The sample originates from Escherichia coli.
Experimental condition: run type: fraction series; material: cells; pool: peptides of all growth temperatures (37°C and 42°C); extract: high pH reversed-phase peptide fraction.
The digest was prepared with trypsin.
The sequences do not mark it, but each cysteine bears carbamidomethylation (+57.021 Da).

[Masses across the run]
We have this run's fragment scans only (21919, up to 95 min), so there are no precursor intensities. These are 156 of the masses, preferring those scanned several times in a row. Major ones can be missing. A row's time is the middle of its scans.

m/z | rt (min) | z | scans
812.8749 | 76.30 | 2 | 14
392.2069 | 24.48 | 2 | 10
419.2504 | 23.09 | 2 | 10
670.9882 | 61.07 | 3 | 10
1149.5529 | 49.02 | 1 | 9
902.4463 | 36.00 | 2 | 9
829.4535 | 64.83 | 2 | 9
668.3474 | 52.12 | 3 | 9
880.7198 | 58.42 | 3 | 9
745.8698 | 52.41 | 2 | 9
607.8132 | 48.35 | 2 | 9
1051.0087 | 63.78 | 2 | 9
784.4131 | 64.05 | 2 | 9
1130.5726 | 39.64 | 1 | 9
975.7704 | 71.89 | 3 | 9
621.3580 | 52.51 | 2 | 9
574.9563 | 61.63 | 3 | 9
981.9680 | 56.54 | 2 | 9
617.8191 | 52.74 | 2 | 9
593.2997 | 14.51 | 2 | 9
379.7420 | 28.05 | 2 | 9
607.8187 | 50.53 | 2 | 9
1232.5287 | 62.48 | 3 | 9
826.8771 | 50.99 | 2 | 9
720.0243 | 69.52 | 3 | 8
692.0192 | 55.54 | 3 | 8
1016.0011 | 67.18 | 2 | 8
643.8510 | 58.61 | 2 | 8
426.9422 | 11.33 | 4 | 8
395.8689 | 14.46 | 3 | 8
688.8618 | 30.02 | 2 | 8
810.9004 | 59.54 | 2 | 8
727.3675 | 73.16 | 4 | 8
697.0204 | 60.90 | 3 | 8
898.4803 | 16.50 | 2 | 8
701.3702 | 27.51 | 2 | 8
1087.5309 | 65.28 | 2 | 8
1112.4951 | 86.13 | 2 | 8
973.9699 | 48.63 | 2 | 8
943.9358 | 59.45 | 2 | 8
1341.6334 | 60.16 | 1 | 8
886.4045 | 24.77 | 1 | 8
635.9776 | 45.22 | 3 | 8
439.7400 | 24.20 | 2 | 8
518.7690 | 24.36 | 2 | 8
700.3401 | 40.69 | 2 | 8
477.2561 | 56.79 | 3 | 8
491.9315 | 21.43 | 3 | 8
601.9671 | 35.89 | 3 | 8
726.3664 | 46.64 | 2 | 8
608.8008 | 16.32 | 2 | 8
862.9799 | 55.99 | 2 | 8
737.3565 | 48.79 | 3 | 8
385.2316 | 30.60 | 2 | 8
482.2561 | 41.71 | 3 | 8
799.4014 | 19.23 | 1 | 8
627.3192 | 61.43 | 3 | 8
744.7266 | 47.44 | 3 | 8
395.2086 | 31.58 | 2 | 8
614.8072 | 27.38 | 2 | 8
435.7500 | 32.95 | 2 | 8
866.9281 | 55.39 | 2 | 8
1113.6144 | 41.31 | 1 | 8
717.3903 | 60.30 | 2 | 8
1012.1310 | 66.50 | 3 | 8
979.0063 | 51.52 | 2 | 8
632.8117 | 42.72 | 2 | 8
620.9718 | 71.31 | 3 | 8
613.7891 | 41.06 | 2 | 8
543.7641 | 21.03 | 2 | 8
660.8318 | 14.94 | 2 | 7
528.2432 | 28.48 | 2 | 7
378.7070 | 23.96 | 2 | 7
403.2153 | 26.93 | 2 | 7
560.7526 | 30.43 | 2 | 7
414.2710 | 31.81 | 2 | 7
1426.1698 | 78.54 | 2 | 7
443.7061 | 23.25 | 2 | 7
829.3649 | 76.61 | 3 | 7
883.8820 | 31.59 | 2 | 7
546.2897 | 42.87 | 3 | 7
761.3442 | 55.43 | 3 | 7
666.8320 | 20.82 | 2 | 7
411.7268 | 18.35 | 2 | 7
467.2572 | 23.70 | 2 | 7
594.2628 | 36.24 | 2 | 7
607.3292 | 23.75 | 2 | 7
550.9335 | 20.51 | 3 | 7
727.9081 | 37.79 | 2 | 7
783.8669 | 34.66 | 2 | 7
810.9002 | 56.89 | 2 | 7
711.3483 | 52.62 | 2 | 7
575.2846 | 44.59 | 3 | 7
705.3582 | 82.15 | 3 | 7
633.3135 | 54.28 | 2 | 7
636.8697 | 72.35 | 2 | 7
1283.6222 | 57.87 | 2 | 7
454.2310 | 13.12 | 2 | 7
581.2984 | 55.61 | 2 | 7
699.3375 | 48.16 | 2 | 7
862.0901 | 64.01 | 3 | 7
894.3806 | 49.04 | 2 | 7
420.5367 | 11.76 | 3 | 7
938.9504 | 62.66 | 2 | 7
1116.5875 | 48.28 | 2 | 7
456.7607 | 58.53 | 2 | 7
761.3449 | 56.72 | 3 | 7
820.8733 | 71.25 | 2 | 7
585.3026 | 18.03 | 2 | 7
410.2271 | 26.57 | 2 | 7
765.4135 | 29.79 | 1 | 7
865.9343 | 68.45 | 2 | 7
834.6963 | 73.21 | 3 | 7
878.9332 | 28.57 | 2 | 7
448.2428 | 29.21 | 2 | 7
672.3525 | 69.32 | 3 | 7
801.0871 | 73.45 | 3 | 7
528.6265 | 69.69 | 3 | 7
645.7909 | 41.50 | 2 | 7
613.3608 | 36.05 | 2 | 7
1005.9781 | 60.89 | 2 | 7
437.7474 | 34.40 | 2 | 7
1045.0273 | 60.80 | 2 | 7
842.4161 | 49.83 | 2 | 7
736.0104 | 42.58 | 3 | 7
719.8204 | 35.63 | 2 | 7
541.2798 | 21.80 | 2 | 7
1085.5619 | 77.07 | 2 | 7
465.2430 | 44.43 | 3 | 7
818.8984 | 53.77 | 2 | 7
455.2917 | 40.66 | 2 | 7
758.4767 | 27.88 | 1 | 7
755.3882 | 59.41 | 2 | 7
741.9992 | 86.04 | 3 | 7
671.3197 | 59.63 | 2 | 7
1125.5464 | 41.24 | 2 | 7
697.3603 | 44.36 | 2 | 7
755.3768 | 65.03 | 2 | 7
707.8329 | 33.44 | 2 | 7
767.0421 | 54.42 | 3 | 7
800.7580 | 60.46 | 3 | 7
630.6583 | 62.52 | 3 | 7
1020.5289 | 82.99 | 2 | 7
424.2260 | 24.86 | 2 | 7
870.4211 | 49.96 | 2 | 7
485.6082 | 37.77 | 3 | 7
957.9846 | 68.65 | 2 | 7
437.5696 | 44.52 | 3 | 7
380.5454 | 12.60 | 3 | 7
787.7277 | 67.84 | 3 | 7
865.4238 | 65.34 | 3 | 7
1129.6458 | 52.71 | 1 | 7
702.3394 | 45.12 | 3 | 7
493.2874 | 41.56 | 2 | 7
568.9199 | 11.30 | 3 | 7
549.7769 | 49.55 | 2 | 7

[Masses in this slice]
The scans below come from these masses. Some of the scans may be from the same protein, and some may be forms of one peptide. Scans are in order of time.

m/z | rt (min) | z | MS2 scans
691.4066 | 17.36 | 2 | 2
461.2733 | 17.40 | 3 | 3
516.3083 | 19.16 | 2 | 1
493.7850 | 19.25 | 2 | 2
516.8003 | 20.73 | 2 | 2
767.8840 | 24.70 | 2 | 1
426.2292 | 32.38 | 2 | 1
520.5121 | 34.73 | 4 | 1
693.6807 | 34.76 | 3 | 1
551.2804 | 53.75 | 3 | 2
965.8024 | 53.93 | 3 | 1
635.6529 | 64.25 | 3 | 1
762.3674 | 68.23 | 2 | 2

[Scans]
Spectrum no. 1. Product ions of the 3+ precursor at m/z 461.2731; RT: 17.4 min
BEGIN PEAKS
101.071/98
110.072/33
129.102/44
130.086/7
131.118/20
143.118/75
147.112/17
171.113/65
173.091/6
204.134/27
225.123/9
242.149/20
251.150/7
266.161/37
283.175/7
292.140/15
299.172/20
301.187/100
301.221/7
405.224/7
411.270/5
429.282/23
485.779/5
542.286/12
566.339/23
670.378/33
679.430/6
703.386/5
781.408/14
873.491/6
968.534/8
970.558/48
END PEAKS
Annotated peaks:
* 147.11 = y1
* 204.13 = y2
* 301.19 = y3
* 429.28 = y4
* 679.43 = y6
* 873.49 = y8
* 970.56 = y9
* 485.78 = y9++
* 171.11 = b2
* 566.34 = b6
* 703.39 = b7
* 129.10 = y1-H2O
* 130.09 = y1-NH3
* 283.18 = y3-H2O
* 411.27 = y4-H2O
* 143.12 = a2
* 242.15 = internal IQ
* 251.15 = internal HI
* 266.16 = internal HK
* 292.14 = internal PGH
* 299.17 = internal GIQ
* 405.22 = internal PGHI
* 542.29 = internal PGHIH
* 670.38 = internal PGHIHK
* 101.07 = imm(Q)
* 110.07 = imm(H)
Best candidate: IGIQPGHIHKPGK (confidence 99%)
Protein: Succinate--CoA ligase [ADP-forming] subunit alpha (sucD, P0AGF1)

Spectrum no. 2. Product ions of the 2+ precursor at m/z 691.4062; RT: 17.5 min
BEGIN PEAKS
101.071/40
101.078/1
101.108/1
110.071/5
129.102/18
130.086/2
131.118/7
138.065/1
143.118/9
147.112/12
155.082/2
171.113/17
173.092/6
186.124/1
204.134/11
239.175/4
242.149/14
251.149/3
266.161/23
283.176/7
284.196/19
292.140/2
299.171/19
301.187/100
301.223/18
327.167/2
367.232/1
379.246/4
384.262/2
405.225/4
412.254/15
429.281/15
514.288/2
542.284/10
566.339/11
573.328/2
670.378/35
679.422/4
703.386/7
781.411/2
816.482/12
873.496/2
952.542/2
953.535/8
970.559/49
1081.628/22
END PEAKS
Same neutral mass as scan 1, in a different charge state and at about the same time. The peaks in common include that scan's b7, y1, y2, y3, y4, y6, y8 and y9.
Annotated peaks:
* 147.11 = y1
* 204.13 = y2
* 301.19 = y3
* 429.28 = y4
* 679.42 = y6
* 873.50 = y8
* 970.56 = y9
* 171.11 = b2
* 284.20 = b3
* 412.25 = b4
* 703.39 = b7
* 816.48 = b8
* 953.54 = b9
* 1081.63 = b10
* 129.10 = y1-H2O
* 130.09 = y1-NH3
* 186.12 = y2-H2O
* 283.18 = y3-H2O
* 143.12 = a2
* 384.26 = a4
* 155.08 = internal PG
* 242.15 = internal IQ
* 251.15 = internal HI
* 266.16 = internal HK
* 292.14 = internal PGH
* 299.17 = internal GIQ
* 379.25 = internal IHK
* 405.23 = internal PGHI
* 542.28 = internal PGHIH
* 670.38 = internal PGHIHK
* 101.07 = imm(Q)
* 101.11 = imm(K)
* 110.07 = imm(H)
Best candidate: IGIQPGHIHKPGK (confidence 99%)
Protein: Succinate--CoA ligase [ADP-forming] subunit alpha (sucD, P0AGF1)

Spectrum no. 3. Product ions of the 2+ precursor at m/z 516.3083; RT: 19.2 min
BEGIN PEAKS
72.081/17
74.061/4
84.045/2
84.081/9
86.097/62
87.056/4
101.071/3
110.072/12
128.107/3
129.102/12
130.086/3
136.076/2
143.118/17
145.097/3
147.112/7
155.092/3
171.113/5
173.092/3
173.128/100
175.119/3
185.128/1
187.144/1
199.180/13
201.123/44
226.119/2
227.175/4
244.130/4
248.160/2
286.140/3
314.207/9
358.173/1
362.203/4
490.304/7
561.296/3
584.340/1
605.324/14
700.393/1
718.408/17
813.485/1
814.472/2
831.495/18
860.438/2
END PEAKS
Annotated peaks:
* 147.11 = y1
* 248.16 = y2
* 362.20 = y3
* 605.32 = y5
* 718.41 = y6
* 831.50 = y7
* 201.12 = b2
* 314.21 = b3
* 129.10 = y1-H2O
* 130.09 = y1-NH3
* 700.39 = y6-H2O
* 813.49 = y7-H2O
* 814.47 = y7-NH3
* 173.13 = a2
* 199.18 = internal IL-CO
* 227.18 = internal IL
* 244.13 = internal DK
* 358.17 = internal DKN
* 74.06 = imm(T)
* 84.08 = imm(K-NH3)
* 86.10 = imm(L/I)
* 87.06 = imm(N)
Best candidate: SILIDKNTK (confidence 99%)
Protein: Succinate--CoA ligase [ADP-forming] subunit alpha (sucD, P0AGF1)

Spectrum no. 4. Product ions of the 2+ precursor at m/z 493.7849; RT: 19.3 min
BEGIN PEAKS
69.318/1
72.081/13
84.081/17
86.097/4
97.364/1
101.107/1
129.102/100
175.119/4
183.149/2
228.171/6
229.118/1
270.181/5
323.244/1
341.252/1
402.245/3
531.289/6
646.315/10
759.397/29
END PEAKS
Annotated peaks:
* 175.12 = y1
* 402.25 = y4
* 531.29 = y5
* 646.32 = y6
* 759.40 = y7
* 228.17 = b2
* 341.25 = b3
* 323.24 = b3-H2O
* 72.08 = imm(V)
* 84.08 = imm(K-NH3)
* 86.10 = imm(L/I)
* 101.11 = imm(K)
Best candidate: VKLDEAGVR (confidence 99%)
Protein: Succinate--CoA ligase [ADP-forming] subunit alpha (sucD, P0AGF1)

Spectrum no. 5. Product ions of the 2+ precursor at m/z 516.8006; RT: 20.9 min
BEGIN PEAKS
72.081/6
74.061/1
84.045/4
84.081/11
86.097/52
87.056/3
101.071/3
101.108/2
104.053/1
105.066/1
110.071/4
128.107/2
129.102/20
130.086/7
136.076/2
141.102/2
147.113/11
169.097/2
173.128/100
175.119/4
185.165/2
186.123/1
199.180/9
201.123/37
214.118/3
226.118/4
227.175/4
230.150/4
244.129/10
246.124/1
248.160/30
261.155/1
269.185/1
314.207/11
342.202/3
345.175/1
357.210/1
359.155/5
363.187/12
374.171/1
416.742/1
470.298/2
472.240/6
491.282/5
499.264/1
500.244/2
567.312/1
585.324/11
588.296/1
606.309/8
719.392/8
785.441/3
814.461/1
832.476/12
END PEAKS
Compared with scan 3, the neutral mass is about 0.98 Da heavier. Recurring here: scan 3's b2, b3, y1 and y2. Moved by the same mass: scan 3's y3 to 363.19, y5 to 606.31, y6 to 719.39, y7 to 832.48.
Annotated peaks:
* 147.11 = y1
* 248.16 = y2
* 363.19 = y3
* 491.28 = y4
* 606.31 = y5
* 719.39 = y6
* 832.48 = y7
* 416.74 = y7++
* 201.12 = b2
* 314.21 = b3
* 785.44 = b7
* 129.10 = y1-H2O
* 130.09 = y1-NH3
* 230.15 = y2-H2O
* 345.18 = y3-H2O
* 588.30 = y5-H2O
* 814.46 = y7-H2O
* 173.13 = a2
* 199.18 = internal IL-CO
* 227.18 = internal IL
* 244.13 = internal DK
* 342.20 = internal LID
* 357.21 = internal IDK
* 359.16 = internal DKN(deam)
* 470.30 = internal LIDK
* 472.24 = internal IDKN(deam)
* 74.06 = imm(T)
* 84.08 = imm(K-NH3)
* 86.10 = imm(L/I)
* 101.11 = imm(K)
Best candidate: SILIDKN(deam)TK (confidence 99%)
Protein: Succinate--CoA ligase [ADP-forming] subunit alpha (sucD, P0AGF1)

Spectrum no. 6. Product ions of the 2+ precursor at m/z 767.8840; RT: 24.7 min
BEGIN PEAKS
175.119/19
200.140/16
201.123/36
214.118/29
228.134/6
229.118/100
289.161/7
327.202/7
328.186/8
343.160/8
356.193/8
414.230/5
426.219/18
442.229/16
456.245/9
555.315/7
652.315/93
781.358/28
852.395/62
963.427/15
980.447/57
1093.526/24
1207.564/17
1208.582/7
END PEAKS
Annotated peaks:
* 175.12 = y1
* 289.16 = y2
* 426.22 = y3
* 652.32 = y5
* 781.36 = y6
* 852.40 = y7
* 980.45 = y8
* 229.12 = b2
* 328.19 = b3
* 442.23 = b4
* 555.32 = b5
* 963.43 = y8-NH3
* 201.12 = a2
* 200.14 = internal NL-CO
* 214.12 = internal VN
* 228.13 = internal NL
* 327.20 = internal VNL
* 343.16 = internal EVN
* 356.19 = internal NLQ
* 456.25 = internal EVNL
Best candidate: VEVNLQAEPEHNR (confidence 99%)
Protein: Cyclic pyranopterin monophosphate synthase (moaC, P0A740)

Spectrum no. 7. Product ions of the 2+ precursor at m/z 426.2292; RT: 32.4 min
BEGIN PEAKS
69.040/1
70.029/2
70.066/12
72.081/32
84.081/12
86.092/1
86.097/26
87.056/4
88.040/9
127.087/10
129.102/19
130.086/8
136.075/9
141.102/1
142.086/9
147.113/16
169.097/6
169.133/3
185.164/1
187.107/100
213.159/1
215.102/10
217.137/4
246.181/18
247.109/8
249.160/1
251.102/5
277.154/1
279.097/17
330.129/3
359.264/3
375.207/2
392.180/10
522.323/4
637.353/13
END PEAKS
Annotated peaks:
* 147.11 = y1
* 246.18 = y2
* 359.26 = y3
* 522.32 = y4
* 637.35 = y5
* 215.10 = b2
* 330.13 = b3
* 129.10 = y1-H2O
* 130.09 = y1-NH3
* 88.04 = a1
* 187.11 = a2
* 185.16 = internal IV-CO
* 213.16 = internal IV
* 249.16 = internal YI-CO
* 251.10 = internal DY-CO
* 277.15 = internal YI
* 279.10 = internal DY
* 392.18 = internal DYI
* 72.08 = imm(V)
* 84.08 = imm(K-NH3)
* 86.10 = imm(L/I)
* 136.08 = imm(Y)
Best candidate: DVDYIVK (confidence 99%)
Protein: Protein translocase subunit SecA (secA, Q8X996)

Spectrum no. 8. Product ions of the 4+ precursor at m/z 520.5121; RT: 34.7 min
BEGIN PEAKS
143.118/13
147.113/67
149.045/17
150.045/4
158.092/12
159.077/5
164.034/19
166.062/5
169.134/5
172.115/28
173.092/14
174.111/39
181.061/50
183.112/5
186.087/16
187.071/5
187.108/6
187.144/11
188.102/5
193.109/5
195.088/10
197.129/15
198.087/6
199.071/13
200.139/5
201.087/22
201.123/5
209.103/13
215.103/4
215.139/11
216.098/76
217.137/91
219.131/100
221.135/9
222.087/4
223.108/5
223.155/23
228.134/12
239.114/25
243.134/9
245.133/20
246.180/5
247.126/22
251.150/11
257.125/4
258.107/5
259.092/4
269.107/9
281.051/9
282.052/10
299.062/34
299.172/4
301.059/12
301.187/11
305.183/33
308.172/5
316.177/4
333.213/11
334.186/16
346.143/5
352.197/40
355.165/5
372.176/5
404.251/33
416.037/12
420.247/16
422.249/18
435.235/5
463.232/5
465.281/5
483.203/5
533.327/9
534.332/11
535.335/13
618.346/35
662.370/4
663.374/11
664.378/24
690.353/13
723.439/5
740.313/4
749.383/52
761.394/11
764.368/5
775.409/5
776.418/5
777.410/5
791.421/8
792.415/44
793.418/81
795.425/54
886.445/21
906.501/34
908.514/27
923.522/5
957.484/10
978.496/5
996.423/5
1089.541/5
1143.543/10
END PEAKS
Annotated peaks:
* 147.11 = y1
* 305.18 = y3
* 404.25 = y4
* 618.35 = y6
* 749.38 = y7
* 886.45 = y8
* 957.48 = y9
* 1143.54 = y11
* 216.10 = b2
* 200.14 = y2-H2O
* 201.12 = y2-NH3
* 198.09 = b2-H2O
* 199.07 = b2-NH3
* 662.37 = b6-H2O
* 188.10 = a2
* 301.19 = a3
* 257.13 = internal NAA
* 258.11 = internal AGE
* 299.17 = internal INA
* 334.19 = internal LTH-H2O
* 346.14 = internal MVD
* 352.20 = internal LTH
* 465.28 = internal LTHI
* 483.20 = internal HMVD
Best candidate: SQLTHINAAGEAHMVDVSAK (confidence 90%)
Protein: Cyclic pyranopterin monophosphate synthase (moaC, P0A740)

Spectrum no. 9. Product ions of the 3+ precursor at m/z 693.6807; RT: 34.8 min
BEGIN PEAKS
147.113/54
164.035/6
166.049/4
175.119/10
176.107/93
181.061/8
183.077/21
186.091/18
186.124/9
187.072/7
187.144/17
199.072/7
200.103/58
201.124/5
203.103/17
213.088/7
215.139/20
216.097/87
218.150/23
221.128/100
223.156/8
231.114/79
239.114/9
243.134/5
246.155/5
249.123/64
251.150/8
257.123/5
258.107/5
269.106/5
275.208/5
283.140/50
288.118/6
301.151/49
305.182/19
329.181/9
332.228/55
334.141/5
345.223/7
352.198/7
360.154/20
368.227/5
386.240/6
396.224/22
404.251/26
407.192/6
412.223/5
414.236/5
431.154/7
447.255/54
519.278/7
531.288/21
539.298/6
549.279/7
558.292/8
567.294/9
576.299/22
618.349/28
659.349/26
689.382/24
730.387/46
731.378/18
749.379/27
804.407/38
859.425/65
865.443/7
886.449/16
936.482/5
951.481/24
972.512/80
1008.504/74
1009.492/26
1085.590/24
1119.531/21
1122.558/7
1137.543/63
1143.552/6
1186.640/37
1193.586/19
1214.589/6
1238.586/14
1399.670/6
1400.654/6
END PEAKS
The same neutral mass as scan 8, at another charge and at about the same time. Shared peaks include that scan's b2, y1, y3, y4, y6, y7, y8 and y11.
Annotated peaks:
* 147.11 = y1
* 218.15 = y2
* 305.18 = y3
* 404.25 = y4
* 519.28 = y5
* 618.35 = y6
* 749.38 = y7
* 886.45 = y8
* 1143.55 = y11
* 1214.59 = y12
* 1399.67 = y14
* 216.10 = b2
* 329.18 = b3
* 567.29 = b5
* 865.44 = b8
* 936.48 = b9
* 1122.56 = b11
* 1193.59 = b12
* 201.12 = y2-NH3
* 386.24 = y4-H2O
* 731.38 = y7-H2O
* 199.07 = b2-NH3
* 412.22 = b4-H2O
* 549.28 = b5-H2O
* 539.30 = a5
* 257.12 = internal NAA
* 258.11 = internal AGE
* 352.20 = internal LTH
Best candidate: SQLTHINAAGEAHMVDVSAK (confidence 99%)
Protein: Cyclic pyranopterin monophosphate synthase (moaC, P0A740)
Probably co-isolated: AQTILEAQGEVAR/2 at m/z 693.37, with y1 175.12, b2 200.10, y2 246.16, b3 301.15, y3 345.22, b4 414.24, y5 531.29, y6 659.35, y7 730.39, y8 859.43, y9 972.51, y10 1085.59, y11 1186.64

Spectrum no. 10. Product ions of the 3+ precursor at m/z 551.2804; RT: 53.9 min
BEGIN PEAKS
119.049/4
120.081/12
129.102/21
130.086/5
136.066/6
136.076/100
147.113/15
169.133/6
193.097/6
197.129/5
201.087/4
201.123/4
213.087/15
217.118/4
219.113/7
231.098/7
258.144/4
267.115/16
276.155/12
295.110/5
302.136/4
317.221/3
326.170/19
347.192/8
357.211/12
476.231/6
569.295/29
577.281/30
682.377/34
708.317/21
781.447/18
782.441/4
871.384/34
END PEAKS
Annotated peaks:
* 147.11 = y1
* 276.16 = y2
* 347.19 = y3
* 476.23 = y4
* 577.28 = y5
* 708.32 = y6
* 871.38 = y7
* 357.21 = b3
* 569.30 = b5
* 682.38 = b6
* 781.45 = b7
* 129.10 = y1-H2O
* 130.09 = y1-NH3
* 258.14 = y2-H2O
* 201.09 = internal EA
* 213.09 = internal PD
* 231.10 = internal TE
* 267.12 = internal YM-CO
* 295.11 = internal YM
* 302.14 = internal TEA
* 326.17 = internal DLP
* 136.08 = imm(Y)
Best candidate: KDLPDLVYMTEAEK (confidence 99%)
Protein: Protein translocase subunit SecA (secA, Q8X996)

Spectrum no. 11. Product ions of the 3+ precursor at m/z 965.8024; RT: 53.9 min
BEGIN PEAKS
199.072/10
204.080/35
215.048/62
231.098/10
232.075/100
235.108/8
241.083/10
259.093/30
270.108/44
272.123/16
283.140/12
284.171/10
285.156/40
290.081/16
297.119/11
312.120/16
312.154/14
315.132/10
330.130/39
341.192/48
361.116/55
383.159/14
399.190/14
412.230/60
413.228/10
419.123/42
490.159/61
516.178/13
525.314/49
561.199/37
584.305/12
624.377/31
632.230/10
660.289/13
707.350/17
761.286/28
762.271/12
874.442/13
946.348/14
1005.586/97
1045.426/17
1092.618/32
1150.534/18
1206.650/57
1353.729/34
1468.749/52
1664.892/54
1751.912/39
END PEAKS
Annotated peaks:
* 284.17 = y2
* 341.19 = y3
* 412.23 = y4
* 525.31 = y5
* 624.38 = y6
* 1005.59 = y10
* 1092.62 = y11
* 1206.65 = y12
* 1353.73 = y13
* 1468.75 = y14
* 1664.89 = y16
* 1751.91 = y17
* 232.08 = b2
* 361.12 = b3
* 490.16 = b4
* 561.20 = b5
* 632.23 = b6
* 761.29 = b7
* 946.35 = b9
* 1045.43 = b10
* 204.08 = a2
* 231.10 = internal EE-CO
* 241.08 = internal EE-H2O
* 259.09 = internal EE
* 272.12 = internal EAA
* 283.14 = internal PGQ
* 285.16 = internal GQV
* 290.08 = internal CE
* 297.12 = internal EGQ-H2O
* 312.12 = internal EEA-H2O
* 312.15 = internal PVN(deam)
* 315.13 = internal EGQ
* 330.13 = internal EEA
* 399.19 = internal SPVN(deam)
* 419.12 = internal CEE
Best candidate: ACEEAAEGQVVSPVN(deam)FNSPGQVVIAGHK (confidence 98%)
Protein: Malonyl CoA-acyl carrier protein transacylase (fabD, Q8X8I7)

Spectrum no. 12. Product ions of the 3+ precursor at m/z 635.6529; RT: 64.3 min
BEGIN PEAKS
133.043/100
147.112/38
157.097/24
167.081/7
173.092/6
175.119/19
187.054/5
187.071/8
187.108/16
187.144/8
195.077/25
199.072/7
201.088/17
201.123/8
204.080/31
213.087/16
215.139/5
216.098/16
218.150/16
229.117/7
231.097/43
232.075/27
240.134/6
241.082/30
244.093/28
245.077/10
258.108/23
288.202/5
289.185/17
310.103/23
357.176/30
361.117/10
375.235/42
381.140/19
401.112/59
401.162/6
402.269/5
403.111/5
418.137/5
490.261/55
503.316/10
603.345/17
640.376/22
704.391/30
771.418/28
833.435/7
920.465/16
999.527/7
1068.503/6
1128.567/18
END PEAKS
Annotated peaks:
* 175.12 = y1
* 288.20 = y2
* 375.24 = y3
* 490.26 = y4
* 603.35 = y5
* 704.39 = y6
* 833.44 = y7
* 920.47 = y8
* 244.09 = b2
* 357.18 = b3
* 216.10 = a2
Best candidate: NELLDVSDVSETIN(deam)SIR (confidence 99%)
Protein: Protein translocase subunit SecA (secA, Q8X996)

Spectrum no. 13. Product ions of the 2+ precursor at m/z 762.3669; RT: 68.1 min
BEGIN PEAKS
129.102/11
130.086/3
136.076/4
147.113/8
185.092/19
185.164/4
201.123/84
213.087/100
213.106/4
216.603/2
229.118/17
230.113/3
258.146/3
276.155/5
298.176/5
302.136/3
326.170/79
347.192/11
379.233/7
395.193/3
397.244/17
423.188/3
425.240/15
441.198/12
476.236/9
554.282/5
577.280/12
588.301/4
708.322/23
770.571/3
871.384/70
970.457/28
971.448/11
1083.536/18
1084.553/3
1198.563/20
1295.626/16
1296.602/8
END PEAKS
Against scan 10, this peptide measures about 128.10 Da lighter. Recurring here: that scan's y1, y2, y3, y4, y5, y6 and y7. Moved by the same mass: that scan's b3 to 229.12 (b2 here), b5 to 441.20 (b4 here), b6 to 554.28 (b5 here).
Annotated peaks:
* 147.11 = y1
* 276.16 = y2
* 347.19 = y3
* 476.24 = y4
* 577.28 = y5
* 708.32 = y6
* 871.38 = y7
* 970.46 = y8
* 1083.54 = y9
* 1198.56 = y10
* 1295.63 = y11
* 229.12 = b2
* 326.17 = b3
* 441.20 = b4
* 554.28 = b5
* 129.10 = y1-H2O
* 130.09 = y1-NH3
* 258.15 = y2-H2O
* 423.19 = b4-H2O
* 201.12 = a2
* 298.18 = a3
* 185.09 = internal PD-CO
* 213.09 = internal PD
* 302.14 = internal TEA
* 425.24 = internal PDLV
* 588.30 = internal PDLVY
* 136.08 = imm(Y)
Best candidate: DLPDLVYMTEAEK (confidence 99%)
Protein: Protein translocase subunit SecA (secA, Q8X996)

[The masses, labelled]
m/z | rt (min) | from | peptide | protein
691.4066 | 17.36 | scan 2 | IGIQPGHIHKPGK | sucD
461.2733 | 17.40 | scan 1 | IGIQPGHIHKPGK | sucD
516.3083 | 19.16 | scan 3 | SILIDKNTK | sucD
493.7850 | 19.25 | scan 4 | VKLDEAGVR | sucD
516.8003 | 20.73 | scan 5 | SILIDKN(deam)TK | sucD
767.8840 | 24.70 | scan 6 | VEVNLQAEPEHNR | moaC
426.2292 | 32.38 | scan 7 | DVDYIVK | secA
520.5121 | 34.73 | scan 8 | SQLTHINAAGEAHMVDVSAK | moaC
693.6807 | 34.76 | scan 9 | SQLTHINAAGEAHMVDVSAK | moaC
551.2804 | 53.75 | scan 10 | KDLPDLVYMTEAEK | secA
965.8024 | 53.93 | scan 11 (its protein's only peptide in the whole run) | ACEEAAEGQVVSPVN(deam)FNSPGQVVIAGHK | fabD (rests on one peptide)
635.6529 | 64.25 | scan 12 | NELLDVSDVSETIN(deam)SIR | secA
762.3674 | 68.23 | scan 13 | DLPDLVYMTEAEK | secA

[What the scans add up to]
- Scans 1, 2, 3, 4 and 5: 3 peptides of Succinate--CoA ligase [ADP-forming] subunit alpha (sucD, P0AGF1). These scans cover residues 2-10, 110-118 and 135-147 of its 289 residues.
- Scans 6, 8 and 9: 2 peptides of Cyclic pyranopterin monophosphate synthase (moaC, P0A740). These scans cover residues 2-21 and 84-96 of its 161 residues.
- Scans 7, 10, 12 and 13: 4 peptides of Protein translocase subunit SecA (secA, Q8X996). These scans cover residues 323-329, 421-434 and 664-680 of its 901 residues.